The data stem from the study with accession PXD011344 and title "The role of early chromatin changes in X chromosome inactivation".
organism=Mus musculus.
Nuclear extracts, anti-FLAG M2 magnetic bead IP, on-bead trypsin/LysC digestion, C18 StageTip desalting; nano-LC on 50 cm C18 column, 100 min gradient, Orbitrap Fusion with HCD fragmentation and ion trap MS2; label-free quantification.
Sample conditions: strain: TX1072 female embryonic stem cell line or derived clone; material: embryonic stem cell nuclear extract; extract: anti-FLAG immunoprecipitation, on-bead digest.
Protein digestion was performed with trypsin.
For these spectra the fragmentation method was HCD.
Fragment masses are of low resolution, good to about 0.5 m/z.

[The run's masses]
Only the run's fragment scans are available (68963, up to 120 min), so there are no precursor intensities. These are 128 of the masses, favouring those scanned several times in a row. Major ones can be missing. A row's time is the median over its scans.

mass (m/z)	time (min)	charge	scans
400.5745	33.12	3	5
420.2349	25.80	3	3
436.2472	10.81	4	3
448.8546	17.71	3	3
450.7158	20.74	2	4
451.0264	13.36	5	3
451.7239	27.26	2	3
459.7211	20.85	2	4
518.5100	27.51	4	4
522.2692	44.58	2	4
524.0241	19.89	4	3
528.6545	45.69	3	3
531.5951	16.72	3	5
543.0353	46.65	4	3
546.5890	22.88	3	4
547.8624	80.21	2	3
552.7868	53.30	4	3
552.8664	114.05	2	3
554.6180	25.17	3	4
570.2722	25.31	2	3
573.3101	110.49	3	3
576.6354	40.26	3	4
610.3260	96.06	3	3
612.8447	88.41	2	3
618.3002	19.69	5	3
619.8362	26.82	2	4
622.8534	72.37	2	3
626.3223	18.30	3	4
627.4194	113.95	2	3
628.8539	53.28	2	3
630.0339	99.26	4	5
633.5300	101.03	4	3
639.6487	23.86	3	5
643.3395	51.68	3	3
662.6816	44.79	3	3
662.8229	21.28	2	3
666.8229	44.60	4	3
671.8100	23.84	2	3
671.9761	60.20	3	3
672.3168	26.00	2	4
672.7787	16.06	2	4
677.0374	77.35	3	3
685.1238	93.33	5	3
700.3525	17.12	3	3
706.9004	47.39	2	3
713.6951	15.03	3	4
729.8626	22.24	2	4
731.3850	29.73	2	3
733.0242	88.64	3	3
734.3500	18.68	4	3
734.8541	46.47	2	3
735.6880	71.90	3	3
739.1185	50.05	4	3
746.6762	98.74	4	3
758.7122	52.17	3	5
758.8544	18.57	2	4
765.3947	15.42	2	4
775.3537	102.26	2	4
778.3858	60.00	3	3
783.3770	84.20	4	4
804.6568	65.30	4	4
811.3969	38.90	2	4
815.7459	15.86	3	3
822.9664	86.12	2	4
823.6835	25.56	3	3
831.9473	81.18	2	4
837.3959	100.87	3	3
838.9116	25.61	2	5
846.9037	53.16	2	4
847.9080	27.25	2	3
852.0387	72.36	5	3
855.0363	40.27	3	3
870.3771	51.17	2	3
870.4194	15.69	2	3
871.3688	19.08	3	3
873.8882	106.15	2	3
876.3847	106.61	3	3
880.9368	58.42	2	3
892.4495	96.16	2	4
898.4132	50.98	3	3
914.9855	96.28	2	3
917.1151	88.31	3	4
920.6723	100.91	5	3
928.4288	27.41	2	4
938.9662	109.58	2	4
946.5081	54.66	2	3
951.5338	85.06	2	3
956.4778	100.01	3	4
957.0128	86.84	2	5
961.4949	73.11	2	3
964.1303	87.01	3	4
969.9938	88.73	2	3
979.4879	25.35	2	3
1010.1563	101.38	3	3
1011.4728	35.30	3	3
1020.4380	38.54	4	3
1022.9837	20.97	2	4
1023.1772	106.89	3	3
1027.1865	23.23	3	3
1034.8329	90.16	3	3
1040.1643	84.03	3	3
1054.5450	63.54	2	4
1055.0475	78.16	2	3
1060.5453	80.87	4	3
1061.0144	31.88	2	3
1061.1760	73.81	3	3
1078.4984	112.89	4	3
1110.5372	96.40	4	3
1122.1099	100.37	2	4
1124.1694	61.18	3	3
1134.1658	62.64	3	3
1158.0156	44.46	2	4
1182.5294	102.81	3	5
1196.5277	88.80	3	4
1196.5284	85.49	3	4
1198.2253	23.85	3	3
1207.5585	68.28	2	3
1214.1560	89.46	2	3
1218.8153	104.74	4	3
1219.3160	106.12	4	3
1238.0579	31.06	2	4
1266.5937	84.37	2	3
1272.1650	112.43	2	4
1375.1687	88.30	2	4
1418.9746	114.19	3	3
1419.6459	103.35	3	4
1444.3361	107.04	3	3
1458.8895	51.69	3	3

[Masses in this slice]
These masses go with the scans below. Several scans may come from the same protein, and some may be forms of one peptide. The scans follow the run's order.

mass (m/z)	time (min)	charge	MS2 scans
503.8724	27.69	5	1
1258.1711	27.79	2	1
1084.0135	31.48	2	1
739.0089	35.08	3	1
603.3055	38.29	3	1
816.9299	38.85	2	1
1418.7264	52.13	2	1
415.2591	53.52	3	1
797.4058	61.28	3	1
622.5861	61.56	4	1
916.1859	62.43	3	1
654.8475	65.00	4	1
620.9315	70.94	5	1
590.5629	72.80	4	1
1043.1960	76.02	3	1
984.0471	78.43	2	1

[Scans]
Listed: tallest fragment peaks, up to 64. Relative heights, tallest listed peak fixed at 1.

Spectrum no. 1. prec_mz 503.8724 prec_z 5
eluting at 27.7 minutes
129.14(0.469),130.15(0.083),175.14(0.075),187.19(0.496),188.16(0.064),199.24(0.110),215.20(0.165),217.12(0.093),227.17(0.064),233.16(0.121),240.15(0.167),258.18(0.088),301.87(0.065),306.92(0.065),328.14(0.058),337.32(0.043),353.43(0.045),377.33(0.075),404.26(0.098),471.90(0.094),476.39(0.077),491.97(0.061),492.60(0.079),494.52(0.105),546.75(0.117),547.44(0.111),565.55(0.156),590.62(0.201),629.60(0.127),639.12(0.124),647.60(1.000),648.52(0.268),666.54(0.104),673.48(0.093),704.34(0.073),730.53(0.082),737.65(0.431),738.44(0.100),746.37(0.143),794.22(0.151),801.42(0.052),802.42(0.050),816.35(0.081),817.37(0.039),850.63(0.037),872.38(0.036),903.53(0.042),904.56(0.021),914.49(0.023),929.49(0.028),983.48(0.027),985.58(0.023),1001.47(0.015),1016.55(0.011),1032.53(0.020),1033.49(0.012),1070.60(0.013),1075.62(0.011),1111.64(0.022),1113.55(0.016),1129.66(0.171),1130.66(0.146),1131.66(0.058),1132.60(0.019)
Peak assignments: 129.14 y1-H2O | 215.20 a2 | 258.18 y2-H2O | 301.87 y5^2+ | 337.32 y6^2+ | 404.26 y3 | 565.55 b10^2+ or y10^2+ | 629.60 y11^2+ | 673.48 y6 | 737.65 y13^2+ | 794.22 y14^2+ | 816.35 b7 | 817.37 b7 13C | 850.63 y15^2+ | 903.53 y8 | 904.56 y8 13C | 914.49 y16^2+ | 929.49 b8 | 1032.53 y9 | 1033.49 y9 13C | 1129.66 y10 or b10
Possible peptides:
  IEKEGMQLISEKPETEAVVKEK	0.99

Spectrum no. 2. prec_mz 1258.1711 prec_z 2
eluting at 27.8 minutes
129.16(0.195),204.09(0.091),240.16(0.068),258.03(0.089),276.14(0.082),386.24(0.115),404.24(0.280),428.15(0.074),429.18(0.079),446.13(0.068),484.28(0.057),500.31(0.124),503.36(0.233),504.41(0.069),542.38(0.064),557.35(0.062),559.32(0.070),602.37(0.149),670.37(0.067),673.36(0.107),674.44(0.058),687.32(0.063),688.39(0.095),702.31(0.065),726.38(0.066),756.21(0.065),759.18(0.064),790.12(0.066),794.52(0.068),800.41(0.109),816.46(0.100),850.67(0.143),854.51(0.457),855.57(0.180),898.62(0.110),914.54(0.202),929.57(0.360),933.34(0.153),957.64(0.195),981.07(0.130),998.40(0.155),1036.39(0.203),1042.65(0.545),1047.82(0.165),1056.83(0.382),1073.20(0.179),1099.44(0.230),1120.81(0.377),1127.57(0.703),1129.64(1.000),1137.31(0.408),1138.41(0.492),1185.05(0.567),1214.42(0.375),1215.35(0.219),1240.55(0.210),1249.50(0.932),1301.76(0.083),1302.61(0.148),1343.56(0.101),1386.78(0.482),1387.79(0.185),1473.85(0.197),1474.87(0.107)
The same neutral mass as scan 1, in a different charge state and at about the same time. The peaks in common include scan 1's b7, b8, y3, y6, y15^2+ and y16^2+.
Peak assignments: 129.16 y1-H2O | 276.14 y2 | 386.24 y3-H2O | 404.24 y3 | 500.31 b4 | 503.36 y4 | 504.41 y4 13C | 557.35 b5 | 602.37 y5 | 670.37 b6-H2O | 673.36 y6 | 674.44 y6 13C | 688.39 b6 | 816.46 b7 | 850.67 y15^2+ | 914.54 y16^2+ | 929.57 b8 | 957.64 b17^2+ | 1042.65 b9 | 1056.83 b19^2+ | 1073.20 y19^2+ | 1120.81 b20^2+ | 1129.64 y10 or b10 | 1137.31 y20^2+ | 1249.50 p-H2O^2+ | 1386.78 y12 | 1387.79 y12 13C | 1473.85 y13 | 1474.87 y13 13C
Possible peptides:
  IEKEGMQLISEKPETEAVVKEK	0.99

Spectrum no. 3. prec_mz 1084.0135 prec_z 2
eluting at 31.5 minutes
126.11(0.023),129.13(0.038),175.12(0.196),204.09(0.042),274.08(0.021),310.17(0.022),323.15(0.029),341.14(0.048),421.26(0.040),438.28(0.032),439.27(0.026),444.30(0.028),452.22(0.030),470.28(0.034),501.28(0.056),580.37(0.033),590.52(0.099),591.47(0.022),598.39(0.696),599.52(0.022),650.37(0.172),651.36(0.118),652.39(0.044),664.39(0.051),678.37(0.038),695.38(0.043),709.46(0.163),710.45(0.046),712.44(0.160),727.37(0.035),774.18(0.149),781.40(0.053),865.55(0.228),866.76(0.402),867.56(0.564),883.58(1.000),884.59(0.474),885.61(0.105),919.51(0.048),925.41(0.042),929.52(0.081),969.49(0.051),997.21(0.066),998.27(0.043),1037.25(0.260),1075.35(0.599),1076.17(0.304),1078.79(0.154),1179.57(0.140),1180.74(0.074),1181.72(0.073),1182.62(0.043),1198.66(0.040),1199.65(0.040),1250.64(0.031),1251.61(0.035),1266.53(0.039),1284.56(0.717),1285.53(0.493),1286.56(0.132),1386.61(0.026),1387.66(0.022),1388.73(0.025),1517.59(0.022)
Peak assignments: 175.12 y1 | 650.37 a7 | 678.37 b7 | 774.18 y13^2+ | 865.55 y7-H2O | 866.76 y15^2+ | 883.58 y7 | 884.59 y7 13C | 969.49 b9 | 1075.35 p-H2O^2+ | 1198.66 y10 | 1266.53 b12-H2O | 1284.56 b12 | 1285.53 b12 13C
Possible peptides:
  FATDGEGYKPCDPQVIRDR	0.90

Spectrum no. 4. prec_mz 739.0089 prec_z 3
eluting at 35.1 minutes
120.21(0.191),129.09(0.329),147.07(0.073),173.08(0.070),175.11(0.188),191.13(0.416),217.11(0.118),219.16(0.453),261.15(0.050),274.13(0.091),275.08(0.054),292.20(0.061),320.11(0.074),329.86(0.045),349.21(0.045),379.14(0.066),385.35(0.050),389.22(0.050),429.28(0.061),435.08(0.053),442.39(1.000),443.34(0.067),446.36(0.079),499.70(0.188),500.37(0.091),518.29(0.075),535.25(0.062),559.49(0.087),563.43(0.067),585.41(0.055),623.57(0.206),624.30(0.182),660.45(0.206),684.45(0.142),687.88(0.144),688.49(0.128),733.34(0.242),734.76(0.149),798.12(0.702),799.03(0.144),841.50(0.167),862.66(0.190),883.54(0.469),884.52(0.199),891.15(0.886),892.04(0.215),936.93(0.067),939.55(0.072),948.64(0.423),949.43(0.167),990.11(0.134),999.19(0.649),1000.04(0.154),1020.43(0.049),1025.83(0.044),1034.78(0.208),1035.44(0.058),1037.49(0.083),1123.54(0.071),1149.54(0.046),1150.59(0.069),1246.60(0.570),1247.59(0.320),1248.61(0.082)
Against scan 3, this peptide measures about 47.99 Da heavier. Recurring here: scan 3's y1 and y7. Moved by the same mass, divided by the ion's charge: scan 3's y10 to 1246.60, y13^2+ to 798.12, y15^2+ to 891.15.
Peak assignments: 175.11 y1 | 191.13 a2 | 219.16 b2 | 292.20 a3 | 320.11 b3 | 329.86 y5^2+ | 429.28 y3-NH3 | 435.08 b4 | 442.39 y7^2+ | 446.36 y3 | 499.70 y8^2+ | 559.49 y4 | 687.88 y11^2+ | 733.34 p-H2O^3+ | 798.12 y13^2+ | 841.50 b8 | 862.66 y14^2+ | 883.54 y7 | 884.52 y7 13C | 891.15 y15^2+ | 939.55 y16-H2O^2+ | 948.64 y16^2+ | 990.11 y17-H2O^2+ | 999.19 y17^2+ | 1034.78 y18^2+ | 1149.54 y9 | 1246.60 y10 | 1247.59 y10 13C
Possible peptides:
  FATDGEGYKPC(triox)DPQVIRDR	0.90

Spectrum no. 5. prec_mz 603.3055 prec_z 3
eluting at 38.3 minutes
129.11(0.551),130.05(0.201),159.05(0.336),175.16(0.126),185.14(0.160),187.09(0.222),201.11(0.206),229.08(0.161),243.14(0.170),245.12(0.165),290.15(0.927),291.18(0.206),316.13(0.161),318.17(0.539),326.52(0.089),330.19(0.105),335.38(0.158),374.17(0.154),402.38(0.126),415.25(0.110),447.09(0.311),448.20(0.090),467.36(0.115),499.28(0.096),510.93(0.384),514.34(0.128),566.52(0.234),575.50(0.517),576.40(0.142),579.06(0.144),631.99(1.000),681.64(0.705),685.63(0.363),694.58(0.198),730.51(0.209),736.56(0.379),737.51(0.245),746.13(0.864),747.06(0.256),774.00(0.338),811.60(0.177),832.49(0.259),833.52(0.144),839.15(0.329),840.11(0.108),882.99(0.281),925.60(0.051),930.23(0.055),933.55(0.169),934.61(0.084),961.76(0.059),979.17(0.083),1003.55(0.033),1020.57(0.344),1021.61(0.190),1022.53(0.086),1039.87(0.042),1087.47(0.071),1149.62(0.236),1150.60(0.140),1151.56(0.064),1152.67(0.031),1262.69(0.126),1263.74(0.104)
Peak assignments: 159.05 imm W | 175.16 y1 | 290.15 a2 | 318.17 b2 | 330.19 b5^2+ | 374.17 y3 | 447.09 b3 | 448.20 b3 13C | 467.36 y8^2+ | 510.93 y9^2+ | 566.52 y10-H2O^2+ | 575.50 y10^2+ | 631.99 y11^2+ | 681.64 y12^2+ | 746.13 y13^2+ | 832.49 y7 | 833.52 y7 13C | 839.15 y14^2+ | 933.55 y8 | 934.61 y8 13C | 1003.55 y9-NH3 | 1020.57 y9 | 1021.61 y9 13C | 1149.62 y10 | 1150.60 y10 13C | 1262.69 y11 | 1263.74 y11 13C
Possible peptides:
  MWEVLESTTQTKAQR	0.99

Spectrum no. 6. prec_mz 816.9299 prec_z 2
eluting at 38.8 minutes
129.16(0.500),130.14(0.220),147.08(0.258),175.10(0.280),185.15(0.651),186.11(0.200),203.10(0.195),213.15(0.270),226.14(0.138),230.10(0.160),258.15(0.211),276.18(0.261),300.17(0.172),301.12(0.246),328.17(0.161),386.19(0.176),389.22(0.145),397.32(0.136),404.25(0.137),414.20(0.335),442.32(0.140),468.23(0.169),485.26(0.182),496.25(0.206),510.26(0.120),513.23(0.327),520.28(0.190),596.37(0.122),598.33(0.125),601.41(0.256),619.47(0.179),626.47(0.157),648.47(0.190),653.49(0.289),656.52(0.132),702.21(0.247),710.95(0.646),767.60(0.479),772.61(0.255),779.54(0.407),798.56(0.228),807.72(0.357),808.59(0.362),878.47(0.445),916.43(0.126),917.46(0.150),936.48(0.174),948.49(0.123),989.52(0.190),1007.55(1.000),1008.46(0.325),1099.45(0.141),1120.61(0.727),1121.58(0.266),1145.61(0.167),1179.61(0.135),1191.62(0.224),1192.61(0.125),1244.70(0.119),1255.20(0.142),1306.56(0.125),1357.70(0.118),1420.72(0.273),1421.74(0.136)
Peak assignments: 129.16 y1-H2O | 147.08 y1 | 185.15 a2 | 213.15 b2 | 258.15 y2-H2O | 276.18 y2 | 300.17 a3 | 328.17 b3 | 389.22 y3 | 414.20 a4 | 442.32 b4 | 485.26 a5 | 496.25 b5-NH3 | 513.23 b5 | 520.28 y4 | 596.37 y10^2+ | 598.33 a6 | 626.47 b6 | 648.47 y5 | 653.49 y11^2+ | 710.95 y12^2+ | 767.60 y13^2+ | 807.72 p-H2O^2+ | 878.47 y7 | 989.52 y8-H2O | 1007.55 y8 | 1008.46 y8 13C | 1120.61 y9 | 1121.58 y9 13C | 1191.62 y10 | 1192.61 y10 13C | 1244.70 b11 | 1357.70 b12 | 1420.72 y12 | 1421.74 y12 13C
Possible peptides:
  VLDNAIETEKMIEK	0.99

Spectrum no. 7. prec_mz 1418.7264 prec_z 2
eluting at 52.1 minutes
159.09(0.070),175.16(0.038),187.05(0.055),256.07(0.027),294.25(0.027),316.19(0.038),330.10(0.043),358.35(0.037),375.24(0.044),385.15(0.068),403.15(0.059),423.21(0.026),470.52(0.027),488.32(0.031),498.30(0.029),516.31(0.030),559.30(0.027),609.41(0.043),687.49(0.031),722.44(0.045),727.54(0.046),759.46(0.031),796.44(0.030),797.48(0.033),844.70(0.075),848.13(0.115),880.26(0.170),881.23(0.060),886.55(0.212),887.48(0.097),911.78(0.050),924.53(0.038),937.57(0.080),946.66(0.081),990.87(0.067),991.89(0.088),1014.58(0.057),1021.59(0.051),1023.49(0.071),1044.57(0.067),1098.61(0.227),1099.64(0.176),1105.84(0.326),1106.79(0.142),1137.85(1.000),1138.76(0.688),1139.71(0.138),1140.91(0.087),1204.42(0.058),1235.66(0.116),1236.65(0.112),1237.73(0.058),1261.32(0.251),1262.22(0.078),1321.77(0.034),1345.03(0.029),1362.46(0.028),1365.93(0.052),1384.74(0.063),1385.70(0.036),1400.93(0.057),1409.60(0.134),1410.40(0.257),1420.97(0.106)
Peak assignments: 175.16 y1 | 316.19 b3 | 358.35 y3-NH3 | 375.24 y3 | 488.32 y4 | 559.30 y5 | 759.46 y7 | 796.44 b7-H2O | 797.48 b7-NH3 | 848.13 y15^2+ | 1014.58 b9 | 1261.32 y22^2+ | 1384.74 b12 | 1385.70 b12 13C | 1409.60 p-H2O^2+
Possible peptides:
  LSDLQKEAEKLESEHPDQAQ(deam)AILSR	0.45
  LSDLQKEAEKLESEHPDQ(deam)AQAILSR	0.25
  LSDLQKEAEKLESEHPDQAQAILSR with an M+1 precursor	0.20

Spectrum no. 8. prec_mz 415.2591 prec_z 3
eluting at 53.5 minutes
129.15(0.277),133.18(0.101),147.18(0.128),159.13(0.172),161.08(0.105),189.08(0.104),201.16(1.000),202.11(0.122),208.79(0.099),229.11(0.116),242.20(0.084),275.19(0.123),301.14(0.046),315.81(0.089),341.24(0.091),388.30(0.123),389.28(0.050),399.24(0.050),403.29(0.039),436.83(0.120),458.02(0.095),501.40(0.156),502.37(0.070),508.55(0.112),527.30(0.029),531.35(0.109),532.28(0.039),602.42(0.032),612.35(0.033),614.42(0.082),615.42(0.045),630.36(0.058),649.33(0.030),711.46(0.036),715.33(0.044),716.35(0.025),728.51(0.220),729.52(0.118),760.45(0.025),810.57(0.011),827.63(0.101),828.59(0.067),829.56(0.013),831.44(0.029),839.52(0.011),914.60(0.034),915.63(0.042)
Peak assignments: 129.15 y1-H2O | 147.18 y1 | 201.16 a2 | 229.11 b2 | 275.19 y2 | 315.81 b6^2+ | 388.30 y3 | 399.24 b4-H2O | 458.02 y8^2+ | 501.40 y4 | 502.37 y4 13C | 508.55 y9^2+ | 612.35 b6-H2O | 614.42 y5 | 630.36 b6 | 711.46 y6-NH3 | 728.51 y6 | 729.52 y6 13C | 827.63 y7 | 828.59 y7 13C | 914.60 y8
Possible peptides:
  DLTSVNILLKK	0.99

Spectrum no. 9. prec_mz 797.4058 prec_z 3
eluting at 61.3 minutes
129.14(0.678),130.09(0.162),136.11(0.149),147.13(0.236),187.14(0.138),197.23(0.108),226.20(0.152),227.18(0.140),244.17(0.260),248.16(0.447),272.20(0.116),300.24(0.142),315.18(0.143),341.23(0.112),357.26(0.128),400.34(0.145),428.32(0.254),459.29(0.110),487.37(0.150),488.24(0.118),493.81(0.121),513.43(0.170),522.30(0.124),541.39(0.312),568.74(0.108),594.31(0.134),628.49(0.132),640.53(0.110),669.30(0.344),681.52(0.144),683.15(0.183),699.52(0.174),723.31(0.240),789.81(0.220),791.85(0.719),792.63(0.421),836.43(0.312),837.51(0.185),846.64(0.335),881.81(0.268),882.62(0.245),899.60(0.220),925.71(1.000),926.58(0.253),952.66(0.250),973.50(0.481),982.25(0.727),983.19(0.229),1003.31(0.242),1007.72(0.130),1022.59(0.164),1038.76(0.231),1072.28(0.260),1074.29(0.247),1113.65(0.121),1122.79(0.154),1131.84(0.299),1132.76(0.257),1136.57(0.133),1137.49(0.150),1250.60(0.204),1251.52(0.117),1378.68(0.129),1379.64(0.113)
Peak assignments: 129.14 y1-H2O | 136.11 imm Y | 147.13 y1 | 226.20 b2-H2O | 244.17 b2 | 248.16 y2 | 315.18 b3 | 400.34 a4 | 428.32 b4 | 487.37 y8^2+ | 541.39 b5 | 594.31 y5 | 699.52 b7 | 723.31 y6 | 789.81 y13^2+ | 836.43 y7 | 837.51 y7 13C | 846.64 y14^2+ | 899.60 b9 | 925.71 y16^2+ | 973.50 y8 | 982.25 y17^2+ | 1007.72 b18^2+ | 1038.76 y18^2+ | 1072.28 b19^2+ | 1074.29 y19^2+ | 1113.65 b20-H2O^2+ | 1122.79 b20^2+ or y20-H2O^2+ | 1131.84 y20^2+ | 1136.57 y9 | 1250.60 y10 | 1251.52 y10 13C | 1378.68 y11 | 1379.64 y11 13C
Possible peptides:
  KDALLSALSIQNYHLECNETK	0.99

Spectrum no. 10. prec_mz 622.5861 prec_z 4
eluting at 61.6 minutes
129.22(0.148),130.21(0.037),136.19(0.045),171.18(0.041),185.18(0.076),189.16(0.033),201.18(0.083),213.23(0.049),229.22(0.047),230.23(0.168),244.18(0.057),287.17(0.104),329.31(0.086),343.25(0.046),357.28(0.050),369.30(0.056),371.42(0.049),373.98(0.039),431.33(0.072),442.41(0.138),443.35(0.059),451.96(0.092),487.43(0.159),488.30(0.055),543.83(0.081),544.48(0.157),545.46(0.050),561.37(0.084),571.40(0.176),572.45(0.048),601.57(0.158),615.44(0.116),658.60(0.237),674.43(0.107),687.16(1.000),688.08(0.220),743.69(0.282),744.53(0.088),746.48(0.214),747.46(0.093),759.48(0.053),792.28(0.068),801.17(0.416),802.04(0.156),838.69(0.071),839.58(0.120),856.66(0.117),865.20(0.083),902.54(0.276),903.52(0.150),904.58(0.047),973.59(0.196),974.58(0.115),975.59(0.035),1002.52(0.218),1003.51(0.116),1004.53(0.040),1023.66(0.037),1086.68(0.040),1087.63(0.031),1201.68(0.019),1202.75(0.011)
Peak assignments: 129.22 y1-H2O | 230.23 b2 | 329.31 b3 | 373.98 y6^2+ | 431.33 y3 | 442.41 b4 | 451.96 y8^2+ | 487.43 y9^2+ | 543.83 y10^2+ | 544.48 y4 | 545.46 y4 13C | 571.40 b5 | 572.45 b5 13C | 601.57 y11^2+ | 615.44 y5 | 658.60 y12^2+ | 687.16 y13^2+ | 743.69 y14^2+ | 746.48 y6 | 747.46 y6 13C | 759.48 b7 | 801.17 y15^2+ | 865.20 y16^2+ | 902.54 y8 | 903.52 y8 13C | 973.59 y9 | 1002.52 b9 | 1003.51 b9 13C | 1023.66 y19^2+ | 1086.68 y10 | 1201.68 y11 | 1202.75 y11 13C
Possible peptides:
  TKVIESTQDLGNDLAGVMALQRK	0.99

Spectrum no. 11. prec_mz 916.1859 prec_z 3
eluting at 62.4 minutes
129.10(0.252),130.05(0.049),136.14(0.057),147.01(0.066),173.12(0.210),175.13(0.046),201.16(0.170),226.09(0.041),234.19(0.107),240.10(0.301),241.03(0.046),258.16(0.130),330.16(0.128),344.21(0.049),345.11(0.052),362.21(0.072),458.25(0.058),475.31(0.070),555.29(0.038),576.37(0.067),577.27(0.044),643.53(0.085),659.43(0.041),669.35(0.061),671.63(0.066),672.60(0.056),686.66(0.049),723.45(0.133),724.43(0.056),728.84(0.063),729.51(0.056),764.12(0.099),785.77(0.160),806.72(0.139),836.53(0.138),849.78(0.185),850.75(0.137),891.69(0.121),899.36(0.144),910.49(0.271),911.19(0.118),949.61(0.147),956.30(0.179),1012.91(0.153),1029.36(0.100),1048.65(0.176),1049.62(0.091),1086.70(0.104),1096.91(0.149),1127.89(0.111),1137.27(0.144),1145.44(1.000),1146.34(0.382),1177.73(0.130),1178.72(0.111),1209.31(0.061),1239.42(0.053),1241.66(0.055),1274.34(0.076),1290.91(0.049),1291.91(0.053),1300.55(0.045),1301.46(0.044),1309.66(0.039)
Peak assignments: 129.10 y1-H2O | 147.01 y1 | 173.12 a2 | 201.16 b2 | 234.19 y2 | 330.16 b3 | 344.21 y3-H2O | 345.11 y3-NH3 | 362.21 y3 | 475.31 y4 | 555.29 b5 | 576.37 y5 | 643.53 b11^2+ | 723.45 y6 | 724.43 y6 13C | 728.84 b13^2+ | 764.12 y20^3+ | 785.77 b14^2+ | 806.72 y21^3+ | 836.53 y7 | 849.78 y22^3+ or b15^2+ | 899.36 b16^2+ | 949.61 y8 | 956.30 b17^2+ | 1012.91 b18^2+ | 1048.65 y9 | 1049.62 y9 13C | 1096.91 y19^2+ | 1127.89 b20-H2O^2+ | 1145.44 y20^2+ | 1177.73 y10 | 1178.72 y10 13C | 1209.31 y21^2+ | 1290.91 y11 | 1291.91 b23-H2O^2+
Possible peptides:
  TVEKPPKFTEKGNLEVLLFTIQSK	0.99

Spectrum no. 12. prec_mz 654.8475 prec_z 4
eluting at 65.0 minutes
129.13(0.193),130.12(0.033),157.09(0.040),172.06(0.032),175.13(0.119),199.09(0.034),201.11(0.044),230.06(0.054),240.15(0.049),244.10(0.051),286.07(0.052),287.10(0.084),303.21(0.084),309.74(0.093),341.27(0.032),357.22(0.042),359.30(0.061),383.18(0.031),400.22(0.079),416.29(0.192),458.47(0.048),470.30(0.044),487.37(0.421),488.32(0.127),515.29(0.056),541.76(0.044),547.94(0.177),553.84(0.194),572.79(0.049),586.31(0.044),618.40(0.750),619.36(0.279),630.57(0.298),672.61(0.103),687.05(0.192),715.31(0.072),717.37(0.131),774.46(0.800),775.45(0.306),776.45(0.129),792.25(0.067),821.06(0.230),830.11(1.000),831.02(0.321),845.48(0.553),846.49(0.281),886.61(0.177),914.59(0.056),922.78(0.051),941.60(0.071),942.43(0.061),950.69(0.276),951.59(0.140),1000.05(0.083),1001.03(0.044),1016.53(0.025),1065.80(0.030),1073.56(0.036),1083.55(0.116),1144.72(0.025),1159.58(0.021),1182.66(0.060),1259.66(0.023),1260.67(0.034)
Peak assignments: 157.09 y1-H2O | 175.13 y1 | 240.15 b2-H2O | 303.21 y2 | 309.74 y5^2+ | 416.29 y3 | 487.37 y4 | 488.32 y4 13C | 553.84 b15^3+ | 572.79 b10^2+ | 586.31 b5 | 618.40 y5 | 619.36 y5 13C | 630.57 b11^2+ | 687.05 b12^2+ | 715.31 b13^2+ | 717.37 y6 | 774.46 y7 | 775.45 y7 13C | 821.06 b15-H2O^2+ | 830.11 b15^2+ | 845.48 y8 | 846.49 y8 13C | 886.61 b16^2+ | 950.69 b18^2+ | 1000.05 b19^2+ | 1073.56 y10 | 1144.72 b10 | 1259.66 b11
Possible peptides:
  EKTKVIESTQDLGNDLAGVMALQR	0.98

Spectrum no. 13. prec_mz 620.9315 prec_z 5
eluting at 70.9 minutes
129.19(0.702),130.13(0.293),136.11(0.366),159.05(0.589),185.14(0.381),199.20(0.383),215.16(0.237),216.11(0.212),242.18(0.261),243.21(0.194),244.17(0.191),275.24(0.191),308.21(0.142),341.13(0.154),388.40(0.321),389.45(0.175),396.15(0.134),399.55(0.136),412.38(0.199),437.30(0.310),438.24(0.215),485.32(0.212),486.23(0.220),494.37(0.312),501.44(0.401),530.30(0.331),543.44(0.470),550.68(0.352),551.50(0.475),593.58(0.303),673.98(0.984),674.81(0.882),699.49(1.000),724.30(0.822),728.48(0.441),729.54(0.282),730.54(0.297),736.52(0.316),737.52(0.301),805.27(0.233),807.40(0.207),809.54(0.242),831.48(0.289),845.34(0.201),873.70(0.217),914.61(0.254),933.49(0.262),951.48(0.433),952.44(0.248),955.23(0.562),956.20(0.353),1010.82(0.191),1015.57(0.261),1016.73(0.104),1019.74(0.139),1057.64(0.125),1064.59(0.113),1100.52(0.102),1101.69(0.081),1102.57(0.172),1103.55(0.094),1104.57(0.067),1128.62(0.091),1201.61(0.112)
Against scan 8, this peptide measures about 1856.87 Da heavier. The peaks in common include scan 8's y2, y3, y4, y6 and y8.
Peak assignments: 129.19 y1-H2O | 136.11 imm Y | 159.05 imm W | 275.24 y2 | 388.40 y3 | 412.38 b7^2+ | 437.30 b3 | 494.37 b4 | 501.44 y4 | 728.48 y6 | 736.52 b6 | 809.54 y7-H2O | 914.61 y8 | 933.49 b8-H2O | 951.48 b8 | 952.44 b8 13C | 955.23 y17^2+ | 1015.57 y9 | 1016.73 y9 13C | 1064.59 b9 | 1128.62 y10 or b20-H2O^2+
Possible peptides:
  WLHGLESQIQSDDYGKDLTSVNILLKK	0.99

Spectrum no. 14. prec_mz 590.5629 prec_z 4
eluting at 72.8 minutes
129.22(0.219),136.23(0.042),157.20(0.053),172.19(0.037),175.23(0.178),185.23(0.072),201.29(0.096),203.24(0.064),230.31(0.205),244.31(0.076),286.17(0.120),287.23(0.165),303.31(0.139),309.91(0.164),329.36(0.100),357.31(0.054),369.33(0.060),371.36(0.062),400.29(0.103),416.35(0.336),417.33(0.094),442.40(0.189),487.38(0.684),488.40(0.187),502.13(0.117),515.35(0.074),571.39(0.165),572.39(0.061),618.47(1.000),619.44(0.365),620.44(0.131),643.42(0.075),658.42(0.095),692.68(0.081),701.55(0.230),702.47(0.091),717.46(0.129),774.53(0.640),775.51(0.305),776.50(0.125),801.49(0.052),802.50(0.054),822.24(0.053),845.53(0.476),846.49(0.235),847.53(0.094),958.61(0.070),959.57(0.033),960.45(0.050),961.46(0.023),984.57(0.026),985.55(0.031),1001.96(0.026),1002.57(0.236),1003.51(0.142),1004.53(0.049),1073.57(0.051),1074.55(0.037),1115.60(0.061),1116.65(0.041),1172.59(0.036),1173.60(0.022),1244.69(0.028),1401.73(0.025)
Compared with scan 10, the neutral mass is about 128.09 Da lighter. Shared peaks include that scan's b2, b3, b4, b5 and b9. Moved by the same mass, divided by the ion's charge: scan 10's y3 to 303.31 (y2 here), y4 to 416.35 (y3 here), y5 to 487.38 (y4 here), y6 to 618.47 (y5 here), y6^2+ to 309.91 (y5^2+ here).
Peak assignments: 157.20 y1-H2O | 175.23 y1 | 230.31 b2 | 244.31 y4^2+ | 286.17 b5^2+ or y2-NH3 | 303.31 y2 | 309.91 y5^2+ | 329.36 b3 | 416.35 y3 | 417.33 y3 13C | 442.40 b4 | 487.38 y4 | 488.40 y4 13C | 502.13 b9^2+ | 571.39 b5 | 572.39 b5 13C | 618.47 y5 | 619.44 y5 13C | 658.42 b6 | 692.68 b13-H2O^2+ | 701.55 b13^2+ | 717.46 y6 | 774.53 y7 | 775.51 y7 13C | 822.24 b16^2+ | 845.53 y8 | 846.49 y8 13C | 958.61 y9 | 984.57 b9-H2O | 985.55 b9-NH3 | 1002.57 b9 | 1003.51 b9 13C | 1073.57 y10 | 1074.55 y10 13C | 1115.60 b10 | 1116.65 b10 13C | 1172.59 b11 | 1173.60 b11 13C | 1244.69 y12 | 1401.73 b13
Possible peptides:
  TKVIESTQDLGNDLAGVMALQR	0.99

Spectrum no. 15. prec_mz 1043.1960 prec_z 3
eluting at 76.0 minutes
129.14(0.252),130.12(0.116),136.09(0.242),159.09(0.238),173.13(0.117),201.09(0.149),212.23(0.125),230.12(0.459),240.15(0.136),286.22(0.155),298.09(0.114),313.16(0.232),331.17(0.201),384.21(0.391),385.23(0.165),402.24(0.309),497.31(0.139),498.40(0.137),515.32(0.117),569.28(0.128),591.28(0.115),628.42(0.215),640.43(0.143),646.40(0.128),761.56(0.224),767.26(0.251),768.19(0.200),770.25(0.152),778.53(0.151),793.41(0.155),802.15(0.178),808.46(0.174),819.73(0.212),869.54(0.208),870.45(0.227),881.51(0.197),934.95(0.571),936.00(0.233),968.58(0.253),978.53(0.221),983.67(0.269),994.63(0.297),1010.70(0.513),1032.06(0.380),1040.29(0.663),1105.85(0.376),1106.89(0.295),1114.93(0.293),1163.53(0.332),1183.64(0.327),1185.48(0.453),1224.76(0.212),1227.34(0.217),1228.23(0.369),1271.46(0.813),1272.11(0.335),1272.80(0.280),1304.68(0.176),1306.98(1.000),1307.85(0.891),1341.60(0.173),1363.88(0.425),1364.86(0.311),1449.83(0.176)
Peak assignments: 129.14 y1-H2O | 212.23 b2-H2O | 230.12 b2 | 313.16 b3-H2O | 331.17 b3 | 384.21 b4-H2O | 402.24 b4 | 497.31 b5-H2O | 515.32 b5 | 569.28 b6-NH3 | 640.43 y5 | 870.45 y7 | 934.95 y16^2+ | 983.67 y8 | 994.63 b27^3+ | 1040.29 y18^2+ | 1105.85 y19^2+ | 1163.53 y20^2+ | 1224.76 y10 | 1228.23 y21^2+ | 1271.46 y22^2+ | 1306.98 y23^2+ | 1363.88 y24^2+ | 1449.83 y26^2+
Possible peptides:
  TQTAIASEDMPNTLTEAEKLLTQ(deam)HENIK	0.75
  TQTAIASEDMPNTLTEAEKLLTQHEN(deam)IK	0.15

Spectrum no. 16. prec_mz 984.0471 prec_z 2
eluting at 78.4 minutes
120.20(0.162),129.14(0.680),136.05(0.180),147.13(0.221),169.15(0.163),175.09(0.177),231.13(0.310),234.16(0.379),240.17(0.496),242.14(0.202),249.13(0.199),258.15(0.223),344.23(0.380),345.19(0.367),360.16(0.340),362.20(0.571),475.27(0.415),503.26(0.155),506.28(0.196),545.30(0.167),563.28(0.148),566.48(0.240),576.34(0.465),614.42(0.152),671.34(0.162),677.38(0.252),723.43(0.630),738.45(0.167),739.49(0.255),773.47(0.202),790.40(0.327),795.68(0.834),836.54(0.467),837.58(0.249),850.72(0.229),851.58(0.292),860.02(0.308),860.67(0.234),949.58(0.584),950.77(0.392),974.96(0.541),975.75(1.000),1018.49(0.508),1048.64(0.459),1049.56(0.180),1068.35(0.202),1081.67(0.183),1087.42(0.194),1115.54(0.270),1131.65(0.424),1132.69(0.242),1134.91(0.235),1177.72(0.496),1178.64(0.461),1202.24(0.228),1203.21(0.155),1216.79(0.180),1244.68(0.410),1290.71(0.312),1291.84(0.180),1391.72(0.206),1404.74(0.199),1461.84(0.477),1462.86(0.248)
Relative to scan 11, the neutral mass is about 779.46 Da lighter. The peaks in common include scan 11's y4, y5, y6, y7, y8, y9, y10 and y11. Shifted by that mass, divided by the ion's charge: scan 11's b17^2+ to 566.48 (b10^2+ here).
Peak assignments: 129.14 y1-H2O | 147.13 y1 | 231.13 b2-H2O | 234.16 y2 | 249.13 b2 | 344.23 y3-H2O | 360.16 b3-H2O | 362.20 y3 | 475.27 y4 | 506.28 b4 | 545.30 b5-H2O | 563.28 b5 | 566.48 b10^2+ | 576.34 y5 | 677.38 b6 | 723.43 y6 | 773.47 b7-NH3 | 790.40 b7 | 795.68 y14^2+ | 836.54 y7 | 837.58 y7 13C | 860.02 y15^2+ | 949.58 y8 | 950.77 y8 13C | 974.96 p-H2O^2+ | 1018.49 b9 | 1048.64 y9 | 1049.56 y9 13C | 1131.65 b10 | 1132.69 b10 13C | 1177.72 y10 | 1178.64 y10 13C | 1244.68 b11 | 1290.71 y11 | 1291.84 y11 13C | 1391.72 b12 | 1404.74 y12 | 1461.84 y13 | 1462.86 y13 13C
Possible peptides:
  FTEKGNLEVLLFTIQSK	0.99

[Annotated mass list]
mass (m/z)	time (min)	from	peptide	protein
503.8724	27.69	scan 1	IEKEGMQLISEKPETEAVVKEK	Sptbn1
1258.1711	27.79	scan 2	IEKEGMQLISEKPETEAVVKEK	Sptbn1
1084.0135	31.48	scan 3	FATDGEGYKPCDPQVIRDR	Sptbn1
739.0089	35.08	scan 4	FATDGEGYKPC(triox)DPQVIRDR	Sptbn1
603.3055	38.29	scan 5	MWEVLESTTQTKAQR	Sptbn1
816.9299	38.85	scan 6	VLDNAIETEKMIEK	Sptbn1
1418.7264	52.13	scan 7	LSDLQKEAEKLESEHPDQAQ(deam)AILSR (modification uncertain)	Sptbn1
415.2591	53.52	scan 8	DLTSVNILLKK	Sptbn1
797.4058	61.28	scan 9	KDALLSALSIQNYHLECNETK	Sptbn1
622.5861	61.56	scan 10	TKVIESTQDLGNDLAGVMALQRK	Sptbn1
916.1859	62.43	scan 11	TVEKPPKFTEKGNLEVLLFTIQSK	Sptbn1
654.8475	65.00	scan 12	EKTKVIESTQDLGNDLAGVMALQR	Sptbn1
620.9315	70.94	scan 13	WLHGLESQIQSDDYGKDLTSVNILLKK	Sptbn1
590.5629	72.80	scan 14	TKVIESTQDLGNDLAGVMALQR	Sptbn1
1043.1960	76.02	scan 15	TQTAIASEDMPNTLTEAEKLLTQ(deam)HENIK (uncertain)	Sptbn1
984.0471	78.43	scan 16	FTEKGNLEVLLFTIQSK	Sptbn1

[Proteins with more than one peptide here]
- Scans 1, 2, 3, 4, 5, 6, 7, 8, 9, 10, 11, 12, 13, 14, 15 and 16: 14 peptides of Spectrin beta chain, non-erythrocytic 1 (Sptbn1, Q62261). These scans cover residues 293-306, 349-372, 594-612, 948-968, 973-997, 1012-1036, 1081-1108, 1333-1354, 1361-1375 and 1395-1421 of its 2363 residues.